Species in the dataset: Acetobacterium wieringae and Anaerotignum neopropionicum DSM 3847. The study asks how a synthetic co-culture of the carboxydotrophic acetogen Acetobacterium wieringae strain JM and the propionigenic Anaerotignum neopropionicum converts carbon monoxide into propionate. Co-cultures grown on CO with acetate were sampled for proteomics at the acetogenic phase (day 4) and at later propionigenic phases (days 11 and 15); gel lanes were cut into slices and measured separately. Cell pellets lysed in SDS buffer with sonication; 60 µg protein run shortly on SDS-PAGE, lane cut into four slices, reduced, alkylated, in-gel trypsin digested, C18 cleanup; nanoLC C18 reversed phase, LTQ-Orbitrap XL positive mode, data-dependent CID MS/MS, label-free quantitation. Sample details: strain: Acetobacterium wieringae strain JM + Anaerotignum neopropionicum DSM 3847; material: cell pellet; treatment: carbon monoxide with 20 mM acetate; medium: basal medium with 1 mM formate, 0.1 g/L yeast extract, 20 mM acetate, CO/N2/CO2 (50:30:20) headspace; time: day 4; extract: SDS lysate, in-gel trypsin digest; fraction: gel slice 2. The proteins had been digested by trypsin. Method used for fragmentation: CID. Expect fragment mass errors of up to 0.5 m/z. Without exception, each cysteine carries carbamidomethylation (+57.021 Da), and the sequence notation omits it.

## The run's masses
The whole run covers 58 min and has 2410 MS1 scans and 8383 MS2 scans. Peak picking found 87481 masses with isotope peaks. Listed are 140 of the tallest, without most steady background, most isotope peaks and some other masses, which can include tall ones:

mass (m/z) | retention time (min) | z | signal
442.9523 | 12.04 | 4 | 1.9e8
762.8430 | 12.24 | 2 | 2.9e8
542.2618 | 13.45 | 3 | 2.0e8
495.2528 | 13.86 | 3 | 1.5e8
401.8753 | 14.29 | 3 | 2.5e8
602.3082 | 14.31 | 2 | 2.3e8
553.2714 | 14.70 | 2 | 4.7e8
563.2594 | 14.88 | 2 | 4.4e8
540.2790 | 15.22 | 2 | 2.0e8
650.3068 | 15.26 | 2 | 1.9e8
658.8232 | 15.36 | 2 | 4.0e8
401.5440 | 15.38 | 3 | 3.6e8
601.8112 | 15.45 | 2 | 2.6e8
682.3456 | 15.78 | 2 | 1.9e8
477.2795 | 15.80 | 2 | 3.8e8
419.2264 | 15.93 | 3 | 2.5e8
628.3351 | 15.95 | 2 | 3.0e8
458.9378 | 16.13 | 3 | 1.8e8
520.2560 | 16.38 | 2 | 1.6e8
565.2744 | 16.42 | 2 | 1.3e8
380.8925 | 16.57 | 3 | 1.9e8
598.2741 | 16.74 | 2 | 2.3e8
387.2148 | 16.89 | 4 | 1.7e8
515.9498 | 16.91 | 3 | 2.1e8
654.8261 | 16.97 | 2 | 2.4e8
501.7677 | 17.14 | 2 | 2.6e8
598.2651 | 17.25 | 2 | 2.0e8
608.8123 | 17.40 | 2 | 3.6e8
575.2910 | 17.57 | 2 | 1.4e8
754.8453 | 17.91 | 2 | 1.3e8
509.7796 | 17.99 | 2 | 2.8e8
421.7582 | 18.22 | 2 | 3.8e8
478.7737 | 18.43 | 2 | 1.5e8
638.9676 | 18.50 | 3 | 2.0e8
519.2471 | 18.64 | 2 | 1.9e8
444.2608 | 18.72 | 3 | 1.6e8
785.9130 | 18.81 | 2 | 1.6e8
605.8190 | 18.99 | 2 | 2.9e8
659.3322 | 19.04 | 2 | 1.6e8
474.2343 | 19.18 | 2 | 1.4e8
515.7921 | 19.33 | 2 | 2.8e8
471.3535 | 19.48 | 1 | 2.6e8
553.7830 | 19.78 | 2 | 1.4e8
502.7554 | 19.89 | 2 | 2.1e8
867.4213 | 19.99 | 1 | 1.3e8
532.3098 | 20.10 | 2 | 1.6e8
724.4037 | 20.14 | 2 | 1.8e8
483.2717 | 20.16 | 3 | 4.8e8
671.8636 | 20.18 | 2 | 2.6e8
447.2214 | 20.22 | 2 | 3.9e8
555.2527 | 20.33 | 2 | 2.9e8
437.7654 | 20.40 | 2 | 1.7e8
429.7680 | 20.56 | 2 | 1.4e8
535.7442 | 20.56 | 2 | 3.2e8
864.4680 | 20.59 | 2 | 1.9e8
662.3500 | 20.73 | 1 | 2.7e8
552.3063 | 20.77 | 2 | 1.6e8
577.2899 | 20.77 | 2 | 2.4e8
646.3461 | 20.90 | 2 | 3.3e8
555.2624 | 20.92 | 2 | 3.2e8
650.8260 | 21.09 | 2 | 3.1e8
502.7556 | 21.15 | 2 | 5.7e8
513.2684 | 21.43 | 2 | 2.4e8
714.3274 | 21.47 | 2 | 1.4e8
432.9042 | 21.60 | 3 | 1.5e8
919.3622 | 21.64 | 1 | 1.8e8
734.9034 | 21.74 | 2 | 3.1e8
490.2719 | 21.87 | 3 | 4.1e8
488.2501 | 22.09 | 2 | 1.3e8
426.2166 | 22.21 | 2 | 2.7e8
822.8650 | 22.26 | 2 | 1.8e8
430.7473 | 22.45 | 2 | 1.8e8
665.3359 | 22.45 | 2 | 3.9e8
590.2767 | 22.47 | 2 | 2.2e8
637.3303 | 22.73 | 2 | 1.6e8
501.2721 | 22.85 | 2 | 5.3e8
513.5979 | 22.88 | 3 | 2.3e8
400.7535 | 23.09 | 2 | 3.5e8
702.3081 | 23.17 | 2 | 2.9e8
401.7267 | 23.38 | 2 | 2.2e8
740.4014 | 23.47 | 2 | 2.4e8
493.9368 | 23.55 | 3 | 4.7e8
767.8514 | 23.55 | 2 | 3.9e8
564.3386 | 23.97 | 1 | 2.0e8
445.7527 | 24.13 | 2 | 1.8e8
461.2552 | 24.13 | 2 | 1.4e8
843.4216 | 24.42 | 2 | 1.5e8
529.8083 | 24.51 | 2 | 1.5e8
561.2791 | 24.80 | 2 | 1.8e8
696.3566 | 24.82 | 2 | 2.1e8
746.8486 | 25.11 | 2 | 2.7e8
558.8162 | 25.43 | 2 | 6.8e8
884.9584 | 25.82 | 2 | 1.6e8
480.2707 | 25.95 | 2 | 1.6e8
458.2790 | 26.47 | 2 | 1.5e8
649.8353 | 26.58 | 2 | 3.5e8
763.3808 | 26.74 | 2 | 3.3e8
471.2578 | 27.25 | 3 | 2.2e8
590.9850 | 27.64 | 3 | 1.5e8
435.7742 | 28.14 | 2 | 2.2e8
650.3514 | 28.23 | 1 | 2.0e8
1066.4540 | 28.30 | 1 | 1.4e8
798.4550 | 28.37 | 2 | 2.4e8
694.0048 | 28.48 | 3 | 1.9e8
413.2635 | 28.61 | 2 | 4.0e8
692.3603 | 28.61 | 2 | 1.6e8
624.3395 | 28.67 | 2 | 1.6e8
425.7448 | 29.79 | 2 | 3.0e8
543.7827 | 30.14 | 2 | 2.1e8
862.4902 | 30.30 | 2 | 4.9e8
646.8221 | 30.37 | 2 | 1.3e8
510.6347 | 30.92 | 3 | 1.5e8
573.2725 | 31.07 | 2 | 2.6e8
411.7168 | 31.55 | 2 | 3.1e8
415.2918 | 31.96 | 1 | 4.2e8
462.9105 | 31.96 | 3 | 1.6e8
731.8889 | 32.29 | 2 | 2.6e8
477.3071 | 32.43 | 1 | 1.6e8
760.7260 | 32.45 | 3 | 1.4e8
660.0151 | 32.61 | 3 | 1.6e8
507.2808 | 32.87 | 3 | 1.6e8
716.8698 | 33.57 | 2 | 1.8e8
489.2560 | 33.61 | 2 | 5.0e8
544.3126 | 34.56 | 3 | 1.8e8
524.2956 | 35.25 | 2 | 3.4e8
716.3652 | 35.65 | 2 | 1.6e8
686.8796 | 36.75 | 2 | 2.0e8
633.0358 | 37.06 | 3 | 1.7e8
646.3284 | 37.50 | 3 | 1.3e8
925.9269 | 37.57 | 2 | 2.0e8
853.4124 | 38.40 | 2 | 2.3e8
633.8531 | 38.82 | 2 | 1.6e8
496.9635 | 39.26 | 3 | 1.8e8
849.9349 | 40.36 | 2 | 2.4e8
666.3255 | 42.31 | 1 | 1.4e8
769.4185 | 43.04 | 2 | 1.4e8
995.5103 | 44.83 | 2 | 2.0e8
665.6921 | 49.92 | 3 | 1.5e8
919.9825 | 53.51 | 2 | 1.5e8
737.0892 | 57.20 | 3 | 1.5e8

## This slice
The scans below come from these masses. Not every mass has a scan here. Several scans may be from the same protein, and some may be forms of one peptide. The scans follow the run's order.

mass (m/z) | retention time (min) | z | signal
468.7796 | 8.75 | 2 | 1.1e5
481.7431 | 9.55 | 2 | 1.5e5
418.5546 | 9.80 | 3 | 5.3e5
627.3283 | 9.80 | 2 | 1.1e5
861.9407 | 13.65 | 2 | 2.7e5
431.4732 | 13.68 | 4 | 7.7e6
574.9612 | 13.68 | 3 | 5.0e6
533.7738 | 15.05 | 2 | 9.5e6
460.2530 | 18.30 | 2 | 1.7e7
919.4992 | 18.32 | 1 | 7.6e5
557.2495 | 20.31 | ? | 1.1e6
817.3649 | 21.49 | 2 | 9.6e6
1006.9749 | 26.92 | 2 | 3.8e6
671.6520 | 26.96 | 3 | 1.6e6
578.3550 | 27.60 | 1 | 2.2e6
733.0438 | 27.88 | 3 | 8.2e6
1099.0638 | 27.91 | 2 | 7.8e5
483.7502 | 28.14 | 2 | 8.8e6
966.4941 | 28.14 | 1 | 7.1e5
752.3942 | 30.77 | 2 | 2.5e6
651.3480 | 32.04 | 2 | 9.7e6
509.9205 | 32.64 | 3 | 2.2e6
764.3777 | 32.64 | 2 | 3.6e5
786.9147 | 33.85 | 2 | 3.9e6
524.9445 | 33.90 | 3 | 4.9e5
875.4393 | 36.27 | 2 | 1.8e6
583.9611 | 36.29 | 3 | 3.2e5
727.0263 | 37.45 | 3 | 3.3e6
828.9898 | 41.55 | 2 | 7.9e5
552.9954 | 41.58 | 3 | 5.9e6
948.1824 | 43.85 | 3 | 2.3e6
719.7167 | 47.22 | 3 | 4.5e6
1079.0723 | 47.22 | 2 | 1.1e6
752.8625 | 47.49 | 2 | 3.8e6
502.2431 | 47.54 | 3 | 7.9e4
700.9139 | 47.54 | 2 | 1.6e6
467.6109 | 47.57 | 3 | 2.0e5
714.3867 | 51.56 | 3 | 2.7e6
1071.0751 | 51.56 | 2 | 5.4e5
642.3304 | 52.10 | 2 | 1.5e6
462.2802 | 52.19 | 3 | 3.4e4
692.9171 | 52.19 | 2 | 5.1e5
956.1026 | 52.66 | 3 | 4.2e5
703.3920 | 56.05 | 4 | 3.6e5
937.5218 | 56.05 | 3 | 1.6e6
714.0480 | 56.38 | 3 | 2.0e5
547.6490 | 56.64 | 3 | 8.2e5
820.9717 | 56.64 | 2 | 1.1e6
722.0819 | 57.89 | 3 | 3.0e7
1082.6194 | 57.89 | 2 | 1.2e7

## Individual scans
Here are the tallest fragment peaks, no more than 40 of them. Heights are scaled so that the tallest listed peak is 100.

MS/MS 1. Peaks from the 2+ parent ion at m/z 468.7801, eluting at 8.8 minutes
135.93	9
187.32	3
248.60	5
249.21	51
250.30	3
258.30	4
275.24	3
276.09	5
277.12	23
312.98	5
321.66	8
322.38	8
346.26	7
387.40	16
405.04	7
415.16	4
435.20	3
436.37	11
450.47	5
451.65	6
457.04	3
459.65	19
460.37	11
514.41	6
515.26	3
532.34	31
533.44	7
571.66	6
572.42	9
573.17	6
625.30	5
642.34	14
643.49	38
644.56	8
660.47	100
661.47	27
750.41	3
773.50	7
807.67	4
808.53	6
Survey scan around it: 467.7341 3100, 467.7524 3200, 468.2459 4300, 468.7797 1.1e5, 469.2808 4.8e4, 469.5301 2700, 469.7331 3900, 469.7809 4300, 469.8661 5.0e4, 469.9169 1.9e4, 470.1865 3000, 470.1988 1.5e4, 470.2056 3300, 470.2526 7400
Peak assignments: a2 249.21, y2 275.24, b2 277.12, y3 346.26, p-H2O^2 459.65, y5-H2O 514.41, y5 532.34, y5 M+1 533.44, y6-H2O 642.34, y6 660.47, y6 M+1 661.47
Top candidate: YIQSVAKK (confident)

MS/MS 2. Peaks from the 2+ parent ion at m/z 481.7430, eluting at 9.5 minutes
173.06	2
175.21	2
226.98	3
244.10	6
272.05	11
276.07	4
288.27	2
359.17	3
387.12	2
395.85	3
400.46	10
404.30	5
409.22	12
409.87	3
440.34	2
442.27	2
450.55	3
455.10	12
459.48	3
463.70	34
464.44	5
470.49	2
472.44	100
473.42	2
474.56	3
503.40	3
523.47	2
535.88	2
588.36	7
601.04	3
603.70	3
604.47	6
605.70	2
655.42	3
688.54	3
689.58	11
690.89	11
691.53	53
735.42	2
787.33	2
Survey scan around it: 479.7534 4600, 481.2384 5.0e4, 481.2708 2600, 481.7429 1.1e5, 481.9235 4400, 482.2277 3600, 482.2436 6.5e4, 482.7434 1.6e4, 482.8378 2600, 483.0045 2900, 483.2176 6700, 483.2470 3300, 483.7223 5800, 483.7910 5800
Peak assignments: b2 173.06, a3 244.10, b3 272.05, y2 276.07, b4 359.17, y7^2 395.85, y3 404.30, b5-H2O 442.27, p-H2O^2 472.44, y4 503.40, y5 604.47, y6 691.53
Top candidate: DGVSTVQEK (confident)

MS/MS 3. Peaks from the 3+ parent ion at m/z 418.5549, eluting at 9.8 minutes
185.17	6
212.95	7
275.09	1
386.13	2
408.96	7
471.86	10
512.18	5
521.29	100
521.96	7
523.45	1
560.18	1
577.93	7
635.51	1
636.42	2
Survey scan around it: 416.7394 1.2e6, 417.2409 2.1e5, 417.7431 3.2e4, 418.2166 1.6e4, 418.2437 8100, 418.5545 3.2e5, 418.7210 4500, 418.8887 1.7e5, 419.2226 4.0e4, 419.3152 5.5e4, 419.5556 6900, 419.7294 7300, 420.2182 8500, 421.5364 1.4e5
Peak assignments: a2 185.17, y9^2 471.86, y10-H2O^2 512.18, y10^2 521.29, y11^2 577.93
Top candidate: VIVTADHGNAEK (probable)

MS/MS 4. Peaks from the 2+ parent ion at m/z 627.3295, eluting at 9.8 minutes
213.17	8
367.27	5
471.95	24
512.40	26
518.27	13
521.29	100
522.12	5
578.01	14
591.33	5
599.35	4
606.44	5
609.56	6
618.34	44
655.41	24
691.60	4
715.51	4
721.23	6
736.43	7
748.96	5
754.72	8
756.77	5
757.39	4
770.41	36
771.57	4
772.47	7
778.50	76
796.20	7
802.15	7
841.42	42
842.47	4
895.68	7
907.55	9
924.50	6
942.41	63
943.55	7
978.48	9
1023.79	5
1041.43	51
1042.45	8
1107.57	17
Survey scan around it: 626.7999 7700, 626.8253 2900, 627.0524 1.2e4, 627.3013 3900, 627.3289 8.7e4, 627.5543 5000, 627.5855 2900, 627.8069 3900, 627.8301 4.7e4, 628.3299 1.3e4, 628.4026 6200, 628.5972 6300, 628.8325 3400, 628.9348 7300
The same neutral mass as scan 3, in a different charge state and at about the same time. The peaks in common include scan 3's y9^2, y10^2 and y11^2.
Peak assignments: b2 213.17, y9^2 471.95, y10-H2O^2 512.40, y5 518.27, y10^2 521.29, y11^2 578.01, b6 599.35, p-H2O^2 618.34, y6 655.41, b7 736.43, y7 770.41, y7 M+1 771.57, y8 841.42, y8 M+1 842.47, b9 907.55, y9-H2O 924.50, y9 942.41, y9 M+1 943.55, b10 978.48, y10 1041.43, y10 M+1 1042.45, b11 1107.57
Top candidate: VIVTADHGNAEK (confident)

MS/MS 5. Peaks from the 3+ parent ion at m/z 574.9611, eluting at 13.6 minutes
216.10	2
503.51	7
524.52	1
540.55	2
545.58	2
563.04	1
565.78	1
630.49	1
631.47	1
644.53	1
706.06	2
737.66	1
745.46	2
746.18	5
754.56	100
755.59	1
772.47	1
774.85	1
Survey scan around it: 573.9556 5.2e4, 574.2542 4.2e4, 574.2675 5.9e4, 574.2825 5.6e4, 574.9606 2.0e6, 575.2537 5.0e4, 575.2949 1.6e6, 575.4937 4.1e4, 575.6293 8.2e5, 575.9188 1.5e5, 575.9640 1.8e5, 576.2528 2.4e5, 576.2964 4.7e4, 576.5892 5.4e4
Peak assignments: b2 216.10, y13^3 503.51, b10^2 540.55, y13^2 754.56
Top candidate: SKPGNGICHQVQIER (probable)

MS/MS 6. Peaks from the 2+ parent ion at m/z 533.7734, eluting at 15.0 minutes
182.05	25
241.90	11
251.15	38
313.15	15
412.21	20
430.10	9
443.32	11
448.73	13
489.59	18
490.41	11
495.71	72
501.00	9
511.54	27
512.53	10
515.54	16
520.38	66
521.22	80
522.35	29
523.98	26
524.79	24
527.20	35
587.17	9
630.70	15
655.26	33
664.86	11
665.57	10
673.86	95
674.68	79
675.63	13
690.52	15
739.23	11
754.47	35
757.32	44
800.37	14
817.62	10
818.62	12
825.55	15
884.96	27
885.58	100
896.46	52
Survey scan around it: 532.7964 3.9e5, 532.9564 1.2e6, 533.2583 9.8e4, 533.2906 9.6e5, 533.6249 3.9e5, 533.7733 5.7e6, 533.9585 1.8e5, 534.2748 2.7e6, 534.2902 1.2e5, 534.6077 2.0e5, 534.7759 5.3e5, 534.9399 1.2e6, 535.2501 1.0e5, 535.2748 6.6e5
Peak assignments: y1 182.05, b4 313.15, b5 412.21, b9^2 443.32, y8^2 448.73, y5 655.26, b8-H2O 739.23, y6 754.47, b8 757.32, b9 885.58, y8 896.46
Top candidate: AVAAVESEKY (confident)

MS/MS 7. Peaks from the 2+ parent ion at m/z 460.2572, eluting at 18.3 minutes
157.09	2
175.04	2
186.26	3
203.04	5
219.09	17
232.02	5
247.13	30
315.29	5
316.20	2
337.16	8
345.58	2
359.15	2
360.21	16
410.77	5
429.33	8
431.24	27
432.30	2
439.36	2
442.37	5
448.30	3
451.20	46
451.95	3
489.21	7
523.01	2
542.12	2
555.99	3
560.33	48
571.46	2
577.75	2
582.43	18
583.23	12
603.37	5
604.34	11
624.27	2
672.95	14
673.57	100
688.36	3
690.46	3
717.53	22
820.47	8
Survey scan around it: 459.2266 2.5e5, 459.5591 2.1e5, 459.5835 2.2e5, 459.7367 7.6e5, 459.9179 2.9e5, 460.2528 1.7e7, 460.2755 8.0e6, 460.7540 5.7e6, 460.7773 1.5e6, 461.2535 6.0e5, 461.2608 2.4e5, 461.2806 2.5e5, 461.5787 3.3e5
Peak assignments: y1-H2O 157.09, y1 175.04, a2 219.09, y2 232.02, b2 247.13, y6^2 337.16, y3 or b3 360.21, y7^2 410.77, y4 431.24, y4 M+1 432.30, p-H2O^2 451.20, b4 489.21, y5 560.33, y6 673.57, b6 688.36, y7 820.47
Top candidate: VFLEAQGR (probable)

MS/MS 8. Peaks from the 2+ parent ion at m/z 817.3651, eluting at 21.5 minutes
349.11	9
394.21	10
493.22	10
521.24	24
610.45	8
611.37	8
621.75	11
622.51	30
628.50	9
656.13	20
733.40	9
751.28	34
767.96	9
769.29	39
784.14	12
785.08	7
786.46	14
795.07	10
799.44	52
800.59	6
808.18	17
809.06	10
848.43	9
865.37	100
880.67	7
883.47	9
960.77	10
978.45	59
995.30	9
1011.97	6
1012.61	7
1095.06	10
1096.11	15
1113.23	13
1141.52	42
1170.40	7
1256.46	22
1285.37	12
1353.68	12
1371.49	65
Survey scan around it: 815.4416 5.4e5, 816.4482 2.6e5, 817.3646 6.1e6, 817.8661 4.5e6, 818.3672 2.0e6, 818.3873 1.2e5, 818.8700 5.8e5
Peak assignments: y3 349.11, b4 493.22, y5 521.24, b5 656.13, y7 751.28, y13^2 767.96, b6 769.29, p-H2O^2 808.18, y8 865.37, b7 883.47, y9 978.45, b8-NH3 995.30, y10 1141.52, b10 1170.40, y11 1256.46, b11 1285.37, y12 1371.49
Top candidate: VYDDYLNETGDTTK (confident)

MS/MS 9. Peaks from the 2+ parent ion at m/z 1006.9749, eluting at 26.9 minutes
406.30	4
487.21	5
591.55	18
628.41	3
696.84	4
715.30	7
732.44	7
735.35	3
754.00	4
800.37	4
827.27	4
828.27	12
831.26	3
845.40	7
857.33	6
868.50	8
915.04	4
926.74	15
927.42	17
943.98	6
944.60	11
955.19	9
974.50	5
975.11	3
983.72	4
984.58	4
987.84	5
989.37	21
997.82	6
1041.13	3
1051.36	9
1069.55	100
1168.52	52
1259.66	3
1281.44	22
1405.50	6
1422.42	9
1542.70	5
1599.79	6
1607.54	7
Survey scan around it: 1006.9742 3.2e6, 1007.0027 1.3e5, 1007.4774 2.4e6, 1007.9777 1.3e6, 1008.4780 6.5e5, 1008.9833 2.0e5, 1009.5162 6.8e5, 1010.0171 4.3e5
Peak assignments: y4 406.30, y6 591.55, b8-NH3 715.30, b8 732.44, y17^2 800.37, b9-H2O 827.27, b9-NH3 828.27, b9 845.40, y18^2 857.33, y8 868.50, y19^2 915.04, b10-NH3 927.42, b10 944.60, y9 955.19, b11-NH3 984.58, y11-H2O 1051.36, y11 1069.55, y12 1168.52, b14 1259.66, y13 1281.44, b15-NH3 1405.50, b15 1422.42, y16 1542.70, y17 1599.79, b17 1607.54
Top candidate: ALDNGGGFIVGGSNYGQGSSR (confident)

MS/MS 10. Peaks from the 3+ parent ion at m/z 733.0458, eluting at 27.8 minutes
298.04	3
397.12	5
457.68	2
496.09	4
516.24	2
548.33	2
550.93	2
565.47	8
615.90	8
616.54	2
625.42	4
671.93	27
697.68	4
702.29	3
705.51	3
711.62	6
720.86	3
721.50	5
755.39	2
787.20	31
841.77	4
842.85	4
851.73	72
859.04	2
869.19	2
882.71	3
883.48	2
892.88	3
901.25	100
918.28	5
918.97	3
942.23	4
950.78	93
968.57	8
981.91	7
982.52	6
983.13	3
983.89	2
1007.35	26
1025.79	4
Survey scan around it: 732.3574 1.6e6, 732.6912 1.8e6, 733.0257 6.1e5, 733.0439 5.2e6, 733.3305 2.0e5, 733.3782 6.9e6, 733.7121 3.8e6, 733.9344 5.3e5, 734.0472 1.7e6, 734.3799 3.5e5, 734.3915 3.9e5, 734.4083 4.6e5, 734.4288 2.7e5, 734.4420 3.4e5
Peak assignments: b3 298.04, b4 397.12, b5 496.09, y5 516.24, y11^2 615.90, b6 625.42, y18^3 or y12^2 671.93, y14^2 787.20, y15^2 851.73, y16^2 901.25, y17^2 950.78, y18^2 1007.35
Top candidate: ALIVVEDNITTDHIM(ox)PSNAK (confident)

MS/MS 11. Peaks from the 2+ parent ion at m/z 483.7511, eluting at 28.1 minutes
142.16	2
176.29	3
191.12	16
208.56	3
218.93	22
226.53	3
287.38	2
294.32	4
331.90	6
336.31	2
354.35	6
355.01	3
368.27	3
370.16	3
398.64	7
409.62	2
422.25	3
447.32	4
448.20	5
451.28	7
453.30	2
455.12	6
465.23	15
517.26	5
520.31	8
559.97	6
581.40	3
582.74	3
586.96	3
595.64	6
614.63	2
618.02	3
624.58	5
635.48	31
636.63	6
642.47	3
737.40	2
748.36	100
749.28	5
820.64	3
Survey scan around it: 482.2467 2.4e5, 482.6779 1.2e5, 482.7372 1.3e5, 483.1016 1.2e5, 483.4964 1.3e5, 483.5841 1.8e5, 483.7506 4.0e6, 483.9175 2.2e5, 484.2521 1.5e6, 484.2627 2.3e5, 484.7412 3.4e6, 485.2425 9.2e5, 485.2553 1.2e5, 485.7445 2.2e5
Peak assignments: a2 191.12, b2 218.93, y2 294.32, b4 447.32, y4 520.31, y5 635.48, y5 M+1 636.63, y6 748.36, y6 M+1 749.28
Top candidate: AFIDPEFK (confident)

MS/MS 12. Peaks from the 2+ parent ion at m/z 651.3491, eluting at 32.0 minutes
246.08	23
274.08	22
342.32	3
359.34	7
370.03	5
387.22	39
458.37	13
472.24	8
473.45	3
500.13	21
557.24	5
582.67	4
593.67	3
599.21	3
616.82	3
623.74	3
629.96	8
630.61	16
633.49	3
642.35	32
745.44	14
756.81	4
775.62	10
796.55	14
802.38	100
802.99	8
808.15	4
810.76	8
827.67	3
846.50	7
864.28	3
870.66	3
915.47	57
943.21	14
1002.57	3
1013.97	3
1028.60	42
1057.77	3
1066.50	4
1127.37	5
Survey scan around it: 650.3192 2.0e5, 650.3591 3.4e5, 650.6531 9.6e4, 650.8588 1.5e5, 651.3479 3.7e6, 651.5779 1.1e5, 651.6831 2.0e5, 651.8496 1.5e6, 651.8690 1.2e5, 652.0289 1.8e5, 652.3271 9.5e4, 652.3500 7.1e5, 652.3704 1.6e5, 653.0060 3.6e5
Peak assignments: a2 246.08, b2 274.08, y3-NH3 342.32, b3 387.22, y4 458.37, a4 472.24, b4 500.13, b5 557.24, y6 630.61, p-H2O^2 642.35, y7 745.44, y8 802.38, y9 915.47, b9 943.21, y10 1028.60, b11 1127.37
Top candidate: CILLGDGDVALR (confident)

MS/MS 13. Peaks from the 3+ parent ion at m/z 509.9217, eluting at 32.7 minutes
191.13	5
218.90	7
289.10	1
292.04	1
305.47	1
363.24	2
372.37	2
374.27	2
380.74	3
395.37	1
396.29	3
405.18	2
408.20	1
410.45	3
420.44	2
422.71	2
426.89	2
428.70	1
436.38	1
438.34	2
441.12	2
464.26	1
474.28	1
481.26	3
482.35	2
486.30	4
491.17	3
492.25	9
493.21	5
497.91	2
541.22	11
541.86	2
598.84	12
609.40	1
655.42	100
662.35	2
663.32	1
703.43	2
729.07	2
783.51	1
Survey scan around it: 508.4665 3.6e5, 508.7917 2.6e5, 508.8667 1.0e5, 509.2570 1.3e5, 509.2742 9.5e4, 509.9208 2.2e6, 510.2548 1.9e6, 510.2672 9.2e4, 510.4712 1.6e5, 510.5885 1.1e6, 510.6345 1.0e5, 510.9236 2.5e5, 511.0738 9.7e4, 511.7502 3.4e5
Peak assignments: a2 191.13, y7^2 492.25, y8^2 541.22, y9^2 598.84, y10^2 655.42, y11^2 729.07
Top candidate: AFIDPEFKEFER (probable)

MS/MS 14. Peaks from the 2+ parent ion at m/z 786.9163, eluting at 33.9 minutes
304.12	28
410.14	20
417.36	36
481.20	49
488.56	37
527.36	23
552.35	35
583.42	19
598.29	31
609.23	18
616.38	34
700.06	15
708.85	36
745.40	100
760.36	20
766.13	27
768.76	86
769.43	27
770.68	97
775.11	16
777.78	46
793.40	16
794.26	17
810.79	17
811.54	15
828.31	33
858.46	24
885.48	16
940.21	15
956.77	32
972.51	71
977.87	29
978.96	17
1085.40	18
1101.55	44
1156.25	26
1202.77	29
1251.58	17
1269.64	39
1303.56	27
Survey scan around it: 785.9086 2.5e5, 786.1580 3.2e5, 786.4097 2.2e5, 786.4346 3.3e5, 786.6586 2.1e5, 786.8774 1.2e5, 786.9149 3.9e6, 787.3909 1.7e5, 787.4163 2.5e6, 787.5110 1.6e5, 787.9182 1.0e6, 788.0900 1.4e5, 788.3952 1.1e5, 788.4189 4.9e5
Peak assignments: y2 304.12, y3 417.36, b6-H2O 583.42, y5-H2O 598.29, y5 616.38, y12-H2O^2 700.06, y12^2 708.85, y6 745.40, p-H2O^2 777.78, b8 828.31, y7 858.46, y8 972.51, b10 1085.40, y9 1101.55, y10 1202.77, b12-H2O 1251.58, b12 1269.64, y11 1303.56
Top candidate: GVLTTENIEQAIER (confident)

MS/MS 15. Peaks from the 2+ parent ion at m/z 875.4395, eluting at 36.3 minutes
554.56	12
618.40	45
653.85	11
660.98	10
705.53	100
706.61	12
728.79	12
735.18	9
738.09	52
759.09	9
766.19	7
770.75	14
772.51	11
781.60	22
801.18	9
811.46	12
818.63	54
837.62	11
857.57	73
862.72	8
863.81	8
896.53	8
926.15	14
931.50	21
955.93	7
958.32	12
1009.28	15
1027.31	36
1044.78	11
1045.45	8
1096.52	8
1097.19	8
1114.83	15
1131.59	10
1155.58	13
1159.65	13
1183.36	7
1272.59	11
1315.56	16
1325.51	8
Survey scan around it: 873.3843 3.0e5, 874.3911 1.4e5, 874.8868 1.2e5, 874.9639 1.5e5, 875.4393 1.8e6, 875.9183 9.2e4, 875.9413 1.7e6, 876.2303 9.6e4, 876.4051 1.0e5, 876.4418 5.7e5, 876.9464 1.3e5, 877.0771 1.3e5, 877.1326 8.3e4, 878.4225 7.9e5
Peak assignments: y5 618.40, y6 705.53, y13^2 738.09, y14^2 781.60, y7 818.63, y8 931.50, y9 1044.78, b10 1045.45, b11-H2O 1114.83, y10 1159.65
Top candidate: TSSPSMDILISSNLER (confident)

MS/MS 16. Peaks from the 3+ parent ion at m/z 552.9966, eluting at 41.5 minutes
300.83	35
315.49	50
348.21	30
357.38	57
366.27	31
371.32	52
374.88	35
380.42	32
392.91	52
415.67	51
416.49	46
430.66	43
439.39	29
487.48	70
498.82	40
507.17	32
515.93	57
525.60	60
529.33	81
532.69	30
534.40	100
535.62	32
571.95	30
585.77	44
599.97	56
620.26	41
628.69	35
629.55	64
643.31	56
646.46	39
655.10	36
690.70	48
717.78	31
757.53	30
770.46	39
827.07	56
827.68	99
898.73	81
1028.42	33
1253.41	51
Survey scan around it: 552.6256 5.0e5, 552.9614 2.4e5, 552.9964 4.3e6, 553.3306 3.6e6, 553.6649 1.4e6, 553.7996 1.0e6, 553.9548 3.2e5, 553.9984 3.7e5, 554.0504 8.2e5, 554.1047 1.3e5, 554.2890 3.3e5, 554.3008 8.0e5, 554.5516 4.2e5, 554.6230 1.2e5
Peak assignments: y5^2 300.83, y6^2 357.38, b6^2 380.42, y4 487.48, b10^2 529.33, b12^2 643.31, b5 646.46, y8 827.68, y9 898.73
Top candidate: QKEM(ox)LLAGGLINLIK (confident)

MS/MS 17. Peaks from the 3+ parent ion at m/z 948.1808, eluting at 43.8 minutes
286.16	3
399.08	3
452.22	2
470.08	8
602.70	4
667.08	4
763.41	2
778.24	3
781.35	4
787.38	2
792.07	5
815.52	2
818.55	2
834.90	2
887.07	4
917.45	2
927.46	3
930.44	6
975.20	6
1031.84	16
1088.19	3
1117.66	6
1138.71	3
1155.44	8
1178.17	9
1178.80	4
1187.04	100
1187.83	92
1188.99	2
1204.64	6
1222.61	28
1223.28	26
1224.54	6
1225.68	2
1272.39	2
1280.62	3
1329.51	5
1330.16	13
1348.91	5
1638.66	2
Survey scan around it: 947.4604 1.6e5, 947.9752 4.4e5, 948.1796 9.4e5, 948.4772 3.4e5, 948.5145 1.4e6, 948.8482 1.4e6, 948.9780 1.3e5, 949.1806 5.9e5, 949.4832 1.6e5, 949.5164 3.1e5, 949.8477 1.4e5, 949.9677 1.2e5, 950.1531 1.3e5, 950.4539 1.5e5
Peak assignments: b4 399.08, b5-H2O 452.22, b5 470.08, y11^2 602.70, y12^2 667.08, b8-H2O 763.41, b8 781.35, y23^3 815.52, y25^3 887.07, y17^2 917.45, y18^2 975.20, y19^2 1031.84, y20^2 1088.19, y21^2 1138.71, y22-H2O^2 1178.17, y22^2 1187.04, y11 1204.64, y23^2 1222.61, y24^2 1272.39, y25^2 1330.16, b26^2 1348.91, b16 1638.66
Top candidate: LADVAPTLLDLM(ox)GLAKPAQM(ox)TGETLIK (confident)

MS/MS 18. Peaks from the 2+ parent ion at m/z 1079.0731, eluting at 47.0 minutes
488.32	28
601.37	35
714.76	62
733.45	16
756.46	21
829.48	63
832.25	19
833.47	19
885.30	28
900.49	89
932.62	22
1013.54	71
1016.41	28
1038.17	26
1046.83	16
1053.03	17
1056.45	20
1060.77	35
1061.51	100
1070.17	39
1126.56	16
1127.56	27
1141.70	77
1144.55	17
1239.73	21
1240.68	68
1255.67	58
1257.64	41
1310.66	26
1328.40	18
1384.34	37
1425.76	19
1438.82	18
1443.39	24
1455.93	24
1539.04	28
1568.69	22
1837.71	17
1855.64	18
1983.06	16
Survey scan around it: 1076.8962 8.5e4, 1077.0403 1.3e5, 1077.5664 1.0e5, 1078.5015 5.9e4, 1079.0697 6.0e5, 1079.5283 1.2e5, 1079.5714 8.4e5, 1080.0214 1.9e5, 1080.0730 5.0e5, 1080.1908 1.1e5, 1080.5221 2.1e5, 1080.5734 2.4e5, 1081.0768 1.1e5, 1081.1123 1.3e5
Peak assignments: y5 488.32, y6 601.37, y7 714.76, b7-NH3 756.46, y8 829.48, b8-NH3 885.30, y9 900.49, y10 1013.54, b9 1016.41, b10-NH3 1056.45, p-H2O^2 1070.17, b11-H2O 1126.56, b11-NH3 1127.56, y12 1141.70, b11 1144.55, b12-H2O 1239.73, b12-NH3 1240.68, y13 1255.67, b12 1257.64, b13-H2O 1310.66, y14 1384.34, b14-H2O 1425.76, y15-NH3 1438.82, y15 1455.93, y16 1568.69, b20 1983.06
Top candidate: QVLTM(ox)LAENGALADLLNAGAR (confident)

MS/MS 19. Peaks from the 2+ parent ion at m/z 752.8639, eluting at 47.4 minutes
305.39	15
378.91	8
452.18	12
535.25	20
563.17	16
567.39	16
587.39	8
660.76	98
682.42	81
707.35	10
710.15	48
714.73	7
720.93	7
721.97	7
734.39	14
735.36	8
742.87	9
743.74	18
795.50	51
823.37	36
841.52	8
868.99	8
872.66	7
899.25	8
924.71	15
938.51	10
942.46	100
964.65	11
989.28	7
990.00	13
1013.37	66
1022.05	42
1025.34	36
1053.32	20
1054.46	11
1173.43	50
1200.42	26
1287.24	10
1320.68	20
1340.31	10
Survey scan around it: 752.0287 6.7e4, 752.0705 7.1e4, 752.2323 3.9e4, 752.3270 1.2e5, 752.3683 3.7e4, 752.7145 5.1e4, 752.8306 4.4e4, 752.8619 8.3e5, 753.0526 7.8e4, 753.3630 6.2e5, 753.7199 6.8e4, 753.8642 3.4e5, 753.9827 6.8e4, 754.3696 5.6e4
Peak assignments: y3 305.39, y4 452.18, a5 535.25, b5 563.17, y5 567.39, y10^2 587.39, y11^2 660.76, y6 682.42, b6 710.15, p-H2O^2 743.74, y7 795.50, b7 823.37, b8 938.51, y8 942.46, y9 1013.37, b9 1053.32, b9 M+1 1054.46, y10 1173.43, b10 1200.42, y11 1320.68
Top candidate: AIFCAFLDDFSAK (confident)

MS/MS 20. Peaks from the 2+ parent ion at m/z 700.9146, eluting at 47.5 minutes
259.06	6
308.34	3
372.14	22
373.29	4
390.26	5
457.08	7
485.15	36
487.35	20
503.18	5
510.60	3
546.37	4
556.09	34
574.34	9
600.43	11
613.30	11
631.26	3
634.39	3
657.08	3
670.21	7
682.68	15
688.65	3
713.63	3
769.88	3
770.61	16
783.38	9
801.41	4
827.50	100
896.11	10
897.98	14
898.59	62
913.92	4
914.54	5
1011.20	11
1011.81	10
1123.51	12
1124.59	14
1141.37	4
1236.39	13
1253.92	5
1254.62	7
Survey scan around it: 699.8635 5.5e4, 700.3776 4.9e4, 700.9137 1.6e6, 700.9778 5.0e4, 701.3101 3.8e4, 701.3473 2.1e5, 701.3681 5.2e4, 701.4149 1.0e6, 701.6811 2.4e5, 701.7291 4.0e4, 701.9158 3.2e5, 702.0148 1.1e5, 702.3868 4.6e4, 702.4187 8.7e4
Against scan 16, the neutral mass is about 256.15 Da lighter. The peaks in common include that scan's y4, y8 and y9. Moved by the same mass: scan 16's b5 to 390.26 (b3 here).
Peak assignments: b2-H2O 259.06, b3-H2O 372.14, b3 390.26, b4-H2O 485.15, y4 487.35, b4 503.18, a5 546.37, b5-H2O 556.09, b5 574.34, y5 600.43, b6-H2O 613.30, b6 631.26, b7-H2O 670.21, y6 713.63, y7 770.61, b8-H2O 783.38, b8 801.41, y8 827.50, y9 898.59, b9 914.54, y10 1011.81, b11-H2O 1123.51, b11-NH3 or y11 1124.59, y12-H2O 1253.92
Top candidate: EM(ox)LLAGGLINLIK (confident)

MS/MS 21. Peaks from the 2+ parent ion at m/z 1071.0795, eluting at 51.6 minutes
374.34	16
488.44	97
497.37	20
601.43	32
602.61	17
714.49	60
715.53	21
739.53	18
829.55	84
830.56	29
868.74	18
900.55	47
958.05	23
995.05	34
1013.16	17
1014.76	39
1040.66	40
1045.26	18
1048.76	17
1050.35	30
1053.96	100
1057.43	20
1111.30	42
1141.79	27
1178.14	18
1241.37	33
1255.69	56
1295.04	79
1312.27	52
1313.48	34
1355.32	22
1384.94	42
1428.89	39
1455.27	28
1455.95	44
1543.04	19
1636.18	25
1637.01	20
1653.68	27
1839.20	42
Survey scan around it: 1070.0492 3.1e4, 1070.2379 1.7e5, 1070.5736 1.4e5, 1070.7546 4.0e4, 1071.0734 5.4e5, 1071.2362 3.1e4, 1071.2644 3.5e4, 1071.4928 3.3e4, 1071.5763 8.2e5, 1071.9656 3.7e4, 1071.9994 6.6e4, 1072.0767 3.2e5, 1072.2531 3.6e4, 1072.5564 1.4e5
Against scan 18, this peptide measures about 15.99 Da lighter. The peaks in common include scan 18's y5, y6, y7, y8, y9, y12, y13 and y15.
Peak assignments: y4 374.34, y5 488.44, y6 601.43, y7 714.49, y7 M+1 715.53, b7-H2O 739.53, y8 829.55, y8 M+1 830.56, b8-H2O 868.74, y9 900.55, b10 1057.43, y12 1141.79, y13 1255.69, y14 1384.94, y15 1455.95, b16 1653.68, b18 1839.20
Top candidate: QVLTMLAENGALADLLNAGAR (confident)

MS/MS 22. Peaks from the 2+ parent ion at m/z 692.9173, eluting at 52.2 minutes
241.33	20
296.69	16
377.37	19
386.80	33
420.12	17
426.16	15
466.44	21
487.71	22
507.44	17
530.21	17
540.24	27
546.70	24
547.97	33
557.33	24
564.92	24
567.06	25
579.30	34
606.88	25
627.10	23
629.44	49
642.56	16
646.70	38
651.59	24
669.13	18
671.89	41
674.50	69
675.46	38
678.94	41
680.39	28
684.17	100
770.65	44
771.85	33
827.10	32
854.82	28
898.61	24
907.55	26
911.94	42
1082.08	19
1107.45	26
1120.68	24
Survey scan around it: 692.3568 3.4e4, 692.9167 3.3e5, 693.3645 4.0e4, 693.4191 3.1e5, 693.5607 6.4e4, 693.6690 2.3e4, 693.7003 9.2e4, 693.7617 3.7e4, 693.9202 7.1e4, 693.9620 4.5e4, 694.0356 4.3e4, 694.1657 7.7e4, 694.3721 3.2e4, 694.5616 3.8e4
Peak assignments: a5 530.21, b5-H2O 540.24, p-H2O^2 684.17, y7 770.65, y9 or b9 898.61
Top candidate: EMLLAGGLINLIK (probable)

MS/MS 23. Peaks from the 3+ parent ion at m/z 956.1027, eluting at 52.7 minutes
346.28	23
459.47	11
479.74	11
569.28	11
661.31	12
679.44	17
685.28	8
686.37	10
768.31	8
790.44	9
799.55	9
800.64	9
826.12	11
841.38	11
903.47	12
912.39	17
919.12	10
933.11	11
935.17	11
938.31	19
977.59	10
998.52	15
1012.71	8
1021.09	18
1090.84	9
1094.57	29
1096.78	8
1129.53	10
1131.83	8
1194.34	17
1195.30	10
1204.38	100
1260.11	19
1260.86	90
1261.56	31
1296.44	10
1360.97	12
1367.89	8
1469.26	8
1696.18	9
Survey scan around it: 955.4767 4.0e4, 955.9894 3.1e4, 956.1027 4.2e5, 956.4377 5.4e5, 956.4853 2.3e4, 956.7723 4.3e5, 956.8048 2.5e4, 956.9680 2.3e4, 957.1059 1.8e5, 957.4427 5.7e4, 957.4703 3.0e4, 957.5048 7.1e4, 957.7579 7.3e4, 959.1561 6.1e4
Peak assignments: y3 346.28, y4 459.47, b6-H2O 661.31, b6 679.44, y6 686.37, y7 799.55, y8 912.39, y15^2 935.17, b9 998.52, y17^2 1021.09, b18^2 1090.84, y18^2 1094.57, y20^2 1194.34, b20^2 1204.38, b21^2 1260.86, b22^2 1296.44, b23^2 1360.97
Top candidate: SVYESIFGDCDCNDYELLNILAQK (probable)

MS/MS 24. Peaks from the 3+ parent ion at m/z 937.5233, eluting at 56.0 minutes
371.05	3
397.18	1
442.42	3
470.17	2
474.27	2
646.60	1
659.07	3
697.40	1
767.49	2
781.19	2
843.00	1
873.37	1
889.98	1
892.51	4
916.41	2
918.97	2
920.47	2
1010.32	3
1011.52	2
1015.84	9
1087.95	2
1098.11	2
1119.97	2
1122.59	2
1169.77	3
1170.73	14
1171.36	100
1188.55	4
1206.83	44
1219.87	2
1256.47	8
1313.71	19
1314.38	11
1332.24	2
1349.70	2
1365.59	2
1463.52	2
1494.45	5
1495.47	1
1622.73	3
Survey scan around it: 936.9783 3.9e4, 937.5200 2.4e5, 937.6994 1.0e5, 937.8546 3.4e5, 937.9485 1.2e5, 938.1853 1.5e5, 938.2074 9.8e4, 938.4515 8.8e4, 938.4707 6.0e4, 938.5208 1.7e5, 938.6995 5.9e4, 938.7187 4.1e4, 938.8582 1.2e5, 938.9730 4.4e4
Against scan 17, the neutral mass is about 31.97 Da lighter. The peaks in common include scan 17's b5. Moved by the same mass, divided by the ion's charge: scan 17's y19^2 to 1015.84, y22^2 to 1171.36, y23^2 to 1206.83, y24^2 to 1256.47, y25^2 to 1313.71.
Peak assignments: a4 371.05, b5 470.17, y4 474.27, y12^2 659.07, y19^2 1015.84, y22^2 1171.36, y11 1188.55, y23^2 1206.83, y24^2 1256.47, y25^2 1313.71, y26^2 1349.70, b16 1622.73
Top candidate: LADVAPTLLDLMGLAKPAQMTGETLIK (confident)

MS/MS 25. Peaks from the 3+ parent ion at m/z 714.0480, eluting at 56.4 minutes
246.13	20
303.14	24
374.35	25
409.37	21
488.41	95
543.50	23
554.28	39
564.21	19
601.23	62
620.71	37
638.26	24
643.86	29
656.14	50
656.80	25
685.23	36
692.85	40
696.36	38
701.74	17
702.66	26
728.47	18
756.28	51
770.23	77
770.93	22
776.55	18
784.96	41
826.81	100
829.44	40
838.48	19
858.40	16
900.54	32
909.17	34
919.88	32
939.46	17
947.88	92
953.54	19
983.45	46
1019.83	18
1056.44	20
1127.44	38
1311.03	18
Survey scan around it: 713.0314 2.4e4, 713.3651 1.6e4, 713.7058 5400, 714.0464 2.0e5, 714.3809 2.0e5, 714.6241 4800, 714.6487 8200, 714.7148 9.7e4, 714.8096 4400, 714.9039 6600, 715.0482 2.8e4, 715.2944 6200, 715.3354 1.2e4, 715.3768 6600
Relative to scan 18, the neutral mass is about 17.01 Da lighter. Recurring here: that scan's y5, y6, y8 and y9. Moved by the same mass: that scan's b11 to 1127.44.
Peak assignments: y2 246.13, y3 303.14, y4 374.35, y5 488.41, b5-H2O 554.28, b11^2 564.21, y6 601.23, b12^2 620.71, b13^2 656.14, b6 685.23, y14^2 692.85, y7-H2O 696.36, y15^2 728.47, b7 756.28, b15^2 770.23, y16^2 784.96, b16^2 826.81, y8 829.44, y17^2 858.40, y9 900.54, y18^2 909.17, b18^2 919.88, b19-H2O^2 or b19-NH3^2 939.46, b19^2 947.88, b20^2 983.45, b10 1056.44, b11 1127.44
Top candidate: (pyro)-QVLTM(ox)LAENGALADLLNAGAR (probable)

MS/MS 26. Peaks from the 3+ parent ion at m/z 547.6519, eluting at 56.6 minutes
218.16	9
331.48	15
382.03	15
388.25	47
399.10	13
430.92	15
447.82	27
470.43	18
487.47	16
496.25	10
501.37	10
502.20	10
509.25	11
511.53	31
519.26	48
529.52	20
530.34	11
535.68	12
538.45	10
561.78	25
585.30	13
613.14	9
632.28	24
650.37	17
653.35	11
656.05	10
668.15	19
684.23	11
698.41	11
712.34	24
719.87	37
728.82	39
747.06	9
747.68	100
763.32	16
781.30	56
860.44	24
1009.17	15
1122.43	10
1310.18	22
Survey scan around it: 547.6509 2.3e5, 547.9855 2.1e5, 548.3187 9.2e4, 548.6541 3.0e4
Against scan 24, this peptide measures about 1169.61 Da lighter. Shared peaks include that scan's b5. Moved by the same mass, divided by the ion's charge: scan 24's y19^2 to 430.92 (y8^2 here), y25^2 to 728.82 (y14^2 here).
Peak assignments: y2 218.16, y4 388.25, b4 399.10, y8^2 430.92, b9^2 447.82, b5 470.43, y9^2 487.47, b10-H2O^2 496.25, y5-H2O 501.37, y5 519.26, b11^2 561.78, y6 632.28, b7-H2O 650.37, b13^2 656.05, b7 668.15, b14^2 712.34, y14-H2O^2 719.87, y14^2 728.82, b15^2 or y7 747.68, b8-H2O 763.32, b8 781.30, y8 860.44, b11 1122.43
Top candidate: LADVAPTLLDLMGLAK (confident)

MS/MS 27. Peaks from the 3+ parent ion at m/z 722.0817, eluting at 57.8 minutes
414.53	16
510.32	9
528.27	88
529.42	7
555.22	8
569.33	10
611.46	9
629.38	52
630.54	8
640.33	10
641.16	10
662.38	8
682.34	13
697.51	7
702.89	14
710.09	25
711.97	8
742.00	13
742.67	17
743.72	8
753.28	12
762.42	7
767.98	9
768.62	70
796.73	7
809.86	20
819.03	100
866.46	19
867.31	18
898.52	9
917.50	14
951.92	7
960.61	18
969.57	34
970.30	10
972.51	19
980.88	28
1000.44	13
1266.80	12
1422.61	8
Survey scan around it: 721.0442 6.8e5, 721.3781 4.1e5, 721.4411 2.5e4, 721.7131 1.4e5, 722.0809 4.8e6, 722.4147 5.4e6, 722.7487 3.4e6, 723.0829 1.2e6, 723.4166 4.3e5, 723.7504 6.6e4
Peak assignments: y5-H2O 510.32, y5 528.27, y5 M+1 529.42, b12^2 569.33, b6 or y6-H2O 611.46, y6 629.38, y6 M+1 630.54, b14^2 662.38, b7 682.34, y14-H2O^2 697.51, b15-H2O^2 702.89, b15^2 711.97, y15^2 742.00, b8 753.28, b16^2 768.62, b17-H2O^2 809.86, b17^2 819.03, b9 866.46, y9 898.52, y20-H2O^2 960.61, y20^2 969.57, b20^2 980.88, b21-H2O^2 1000.44, b13 1266.80, b15 1422.61
Top candidate: LLSPEAAAISALEGVLTNPLGK (probable)

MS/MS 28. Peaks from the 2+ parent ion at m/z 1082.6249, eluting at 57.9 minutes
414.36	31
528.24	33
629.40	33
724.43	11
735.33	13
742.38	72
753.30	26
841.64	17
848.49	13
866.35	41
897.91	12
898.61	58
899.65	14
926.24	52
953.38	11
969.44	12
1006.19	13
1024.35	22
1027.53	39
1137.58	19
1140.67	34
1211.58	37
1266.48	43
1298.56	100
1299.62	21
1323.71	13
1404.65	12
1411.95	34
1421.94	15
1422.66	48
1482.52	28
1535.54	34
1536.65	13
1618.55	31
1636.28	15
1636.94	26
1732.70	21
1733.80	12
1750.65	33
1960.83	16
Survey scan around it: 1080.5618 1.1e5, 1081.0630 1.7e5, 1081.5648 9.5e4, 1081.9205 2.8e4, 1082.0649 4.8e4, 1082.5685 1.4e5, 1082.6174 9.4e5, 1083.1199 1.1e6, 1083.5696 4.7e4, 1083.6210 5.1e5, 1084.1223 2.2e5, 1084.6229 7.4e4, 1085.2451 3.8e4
Same neutral mass as scan 27, in a different charge state and at about the same time. The peaks in common include that scan's b8, b9, b13, b15, y5, y6, y9 and y20^2.
Peak assignments: y4 414.36, y5 528.24, y6 629.40, y7-H2O 724.43, b8-H2O 735.33, y7 742.38, b8 753.30, y8 841.64, b9-H2O 848.49, b9 866.35, y9 898.61, y9 M+1 899.65, y19^2 926.24, b10 953.38, y20^2 969.44, b11 1024.35, y10 1027.53, b12 1137.58, y11 1140.67, y12 1211.58, b13 1266.48, y13 1298.56, y13 M+1 1299.62, b14 1323.71, b15-H2O 1404.65, y14 1411.95, b15 1422.66, y15 1482.52, b17 1636.94, b18-H2O 1732.70, b18-H2O M+1 1733.80, b18 1750.65, b20 1960.83
Top candidate: LLSPEAAAISALEGVLTNPLGK (probable)

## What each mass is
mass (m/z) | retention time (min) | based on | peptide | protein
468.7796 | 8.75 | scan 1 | YIQSVAKK | Aconitate hydratase (A0ABY6HFN5)
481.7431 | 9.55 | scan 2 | DGVSTVQEK | thrC
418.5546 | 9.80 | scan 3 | VIVTADHGNAEK | gpmI
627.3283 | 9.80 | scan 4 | VIVTADHGNAEK | gpmI
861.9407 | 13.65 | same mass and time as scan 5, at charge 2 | SKPGNGICHQVQIER | Aconitate hydratase (A0ABY6HFN5)
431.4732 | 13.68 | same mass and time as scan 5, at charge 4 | SKPGNGICHQVQIER | Aconitate hydratase (A0ABY6HFN5)
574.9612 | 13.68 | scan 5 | SKPGNGICHQVQIER | Aconitate hydratase (A0ABY6HFN5)
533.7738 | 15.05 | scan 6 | AVAAVESEKY | gpmI
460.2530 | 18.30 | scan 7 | VFLEAQGR | Aconitate hydratase (A0ABY6HFN5)
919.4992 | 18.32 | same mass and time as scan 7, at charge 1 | VFLEAQGR | Aconitate hydratase (A0ABY6HFN5)
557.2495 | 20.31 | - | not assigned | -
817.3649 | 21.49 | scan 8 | VYDDYLNETGDTTK | thrC
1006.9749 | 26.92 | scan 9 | ALDNGGGFIVGGSNYGQGSSR | Aconitate hydratase (A0ABY6HFN5)
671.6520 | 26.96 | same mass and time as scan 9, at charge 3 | ALDNGGGFIVGGSNYGQGSSR | Aconitate hydratase (A0ABY6HFN5)
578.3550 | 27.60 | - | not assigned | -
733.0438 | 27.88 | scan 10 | ALIVVEDNITTDHIM(ox)PSNAK | Aconitate hydratase (A0ABY6HFN5)
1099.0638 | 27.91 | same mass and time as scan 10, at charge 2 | ALIVVEDNITTDHIM(ox)PSNAK | Aconitate hydratase (A0ABY6HFN5)
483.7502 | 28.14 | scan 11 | AFIDPEFK | gpmI
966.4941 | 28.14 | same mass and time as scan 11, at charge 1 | AFIDPEFK | gpmI
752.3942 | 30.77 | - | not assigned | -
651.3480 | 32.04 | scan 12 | CILLGDGDVALR | gpmI
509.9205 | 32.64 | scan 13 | AFIDPEFKEFER | gpmI
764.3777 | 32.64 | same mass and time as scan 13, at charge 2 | AFIDPEFKEFER | gpmI
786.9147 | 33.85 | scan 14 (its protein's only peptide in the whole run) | GVLTTENIEQAIER | ribH (rests on one peptide)
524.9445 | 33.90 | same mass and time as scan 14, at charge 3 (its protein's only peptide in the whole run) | GVLTTENIEQAIER | ribH (rests on one peptide)
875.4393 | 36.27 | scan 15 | TSSPSMDILISSNLER | thrC
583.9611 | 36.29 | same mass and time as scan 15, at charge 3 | TSSPSMDILISSNLER | thrC
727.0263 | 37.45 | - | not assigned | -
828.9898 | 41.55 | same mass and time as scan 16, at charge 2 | QKEM(ox)LLAGGLINLIK | Aconitate hydratase (A0ABY6HFN5)
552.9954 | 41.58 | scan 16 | QKEM(ox)LLAGGLINLIK | Aconitate hydratase (A0ABY6HFN5)
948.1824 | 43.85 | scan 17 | LADVAPTLLDLM(ox)GLAKPAQM(ox)TGETLIK | gpmI
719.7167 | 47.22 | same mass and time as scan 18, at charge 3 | QVLTM(ox)LAENGALADLLNAGAR | Aconitate hydratase (A0ABY6HFN5)
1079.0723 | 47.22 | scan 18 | QVLTM(ox)LAENGALADLLNAGAR | Aconitate hydratase (A0ABY6HFN5)
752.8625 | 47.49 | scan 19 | AIFCAFLDDFSAK | thrC
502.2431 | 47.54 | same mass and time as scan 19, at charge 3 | AIFCAFLDDFSAK | thrC
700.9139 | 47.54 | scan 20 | EM(ox)LLAGGLINLIK | Aconitate hydratase (A0ABY6HFN5)
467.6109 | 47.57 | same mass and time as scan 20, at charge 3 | EM(ox)LLAGGLINLIK | Aconitate hydratase (A0ABY6HFN5)
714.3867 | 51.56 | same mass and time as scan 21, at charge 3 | QVLTMLAENGALADLLNAGAR | Aconitate hydratase (A0ABY6HFN5)
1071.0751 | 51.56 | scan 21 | QVLTMLAENGALADLLNAGAR | Aconitate hydratase (A0ABY6HFN5)
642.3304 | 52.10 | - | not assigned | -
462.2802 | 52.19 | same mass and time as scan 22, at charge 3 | EMLLAGGLINLIK | Aconitate hydratase (A0ABY6HFN5)
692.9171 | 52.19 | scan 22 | EMLLAGGLINLIK | Aconitate hydratase (A0ABY6HFN5)
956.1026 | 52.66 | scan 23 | SVYESIFGDCDCNDYELLNILAQK | thrC
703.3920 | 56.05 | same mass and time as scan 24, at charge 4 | LADVAPTLLDLMGLAKPAQMTGETLIK | gpmI
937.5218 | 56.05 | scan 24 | LADVAPTLLDLMGLAKPAQMTGETLIK | gpmI
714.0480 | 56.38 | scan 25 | (pyro)-QVLTM(ox)LAENGALADLLNAGAR | Aconitate hydratase (A0ABY6HFN5)
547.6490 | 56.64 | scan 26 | LADVAPTLLDLMGLAK | gpmI
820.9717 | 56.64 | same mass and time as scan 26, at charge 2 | LADVAPTLLDLMGLAK | gpmI
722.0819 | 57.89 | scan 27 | LLSPEAAAISALEGVLTNPLGK | Aconitate hydratase (A0ABY6HFN5)
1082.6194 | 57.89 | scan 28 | LLSPEAAAISALEGVLTNPLGK | Aconitate hydratase (A0ABY6HFN5)

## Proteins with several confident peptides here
- Scans 1, 5, 7, 9, 10, 16, 18, 20, 21, 22, 25, 27 and 28: 9 peptides of Aconitate hydratase (LNN31_01775, A0ABY6HFN5). These scans cover residues 80-87, 93-107, 232-239, 331-351, 394-415, 469-488, 515-535 and 623-637 of its 640 residues.
- Scans 2, 8, 15, 19 and 23: 5 peptides of Threonine synthase (thrC, A0A5D0WTP8). These scans cover residues 58-70, 170-178, 317-332, 406-419 and 434-457 of its 501 residues.
- Scans 3, 4, 6, 11, 12, 13, 17, 24 and 26: 7 peptides of 2,3-bisphosphoglycerate-independent phosphoglycerate mutase (gpmI, A0A5D0WPG1). These scans cover residues 268-279, 380-389, 436-447, 467-478 and 483-509 of its 511 residues.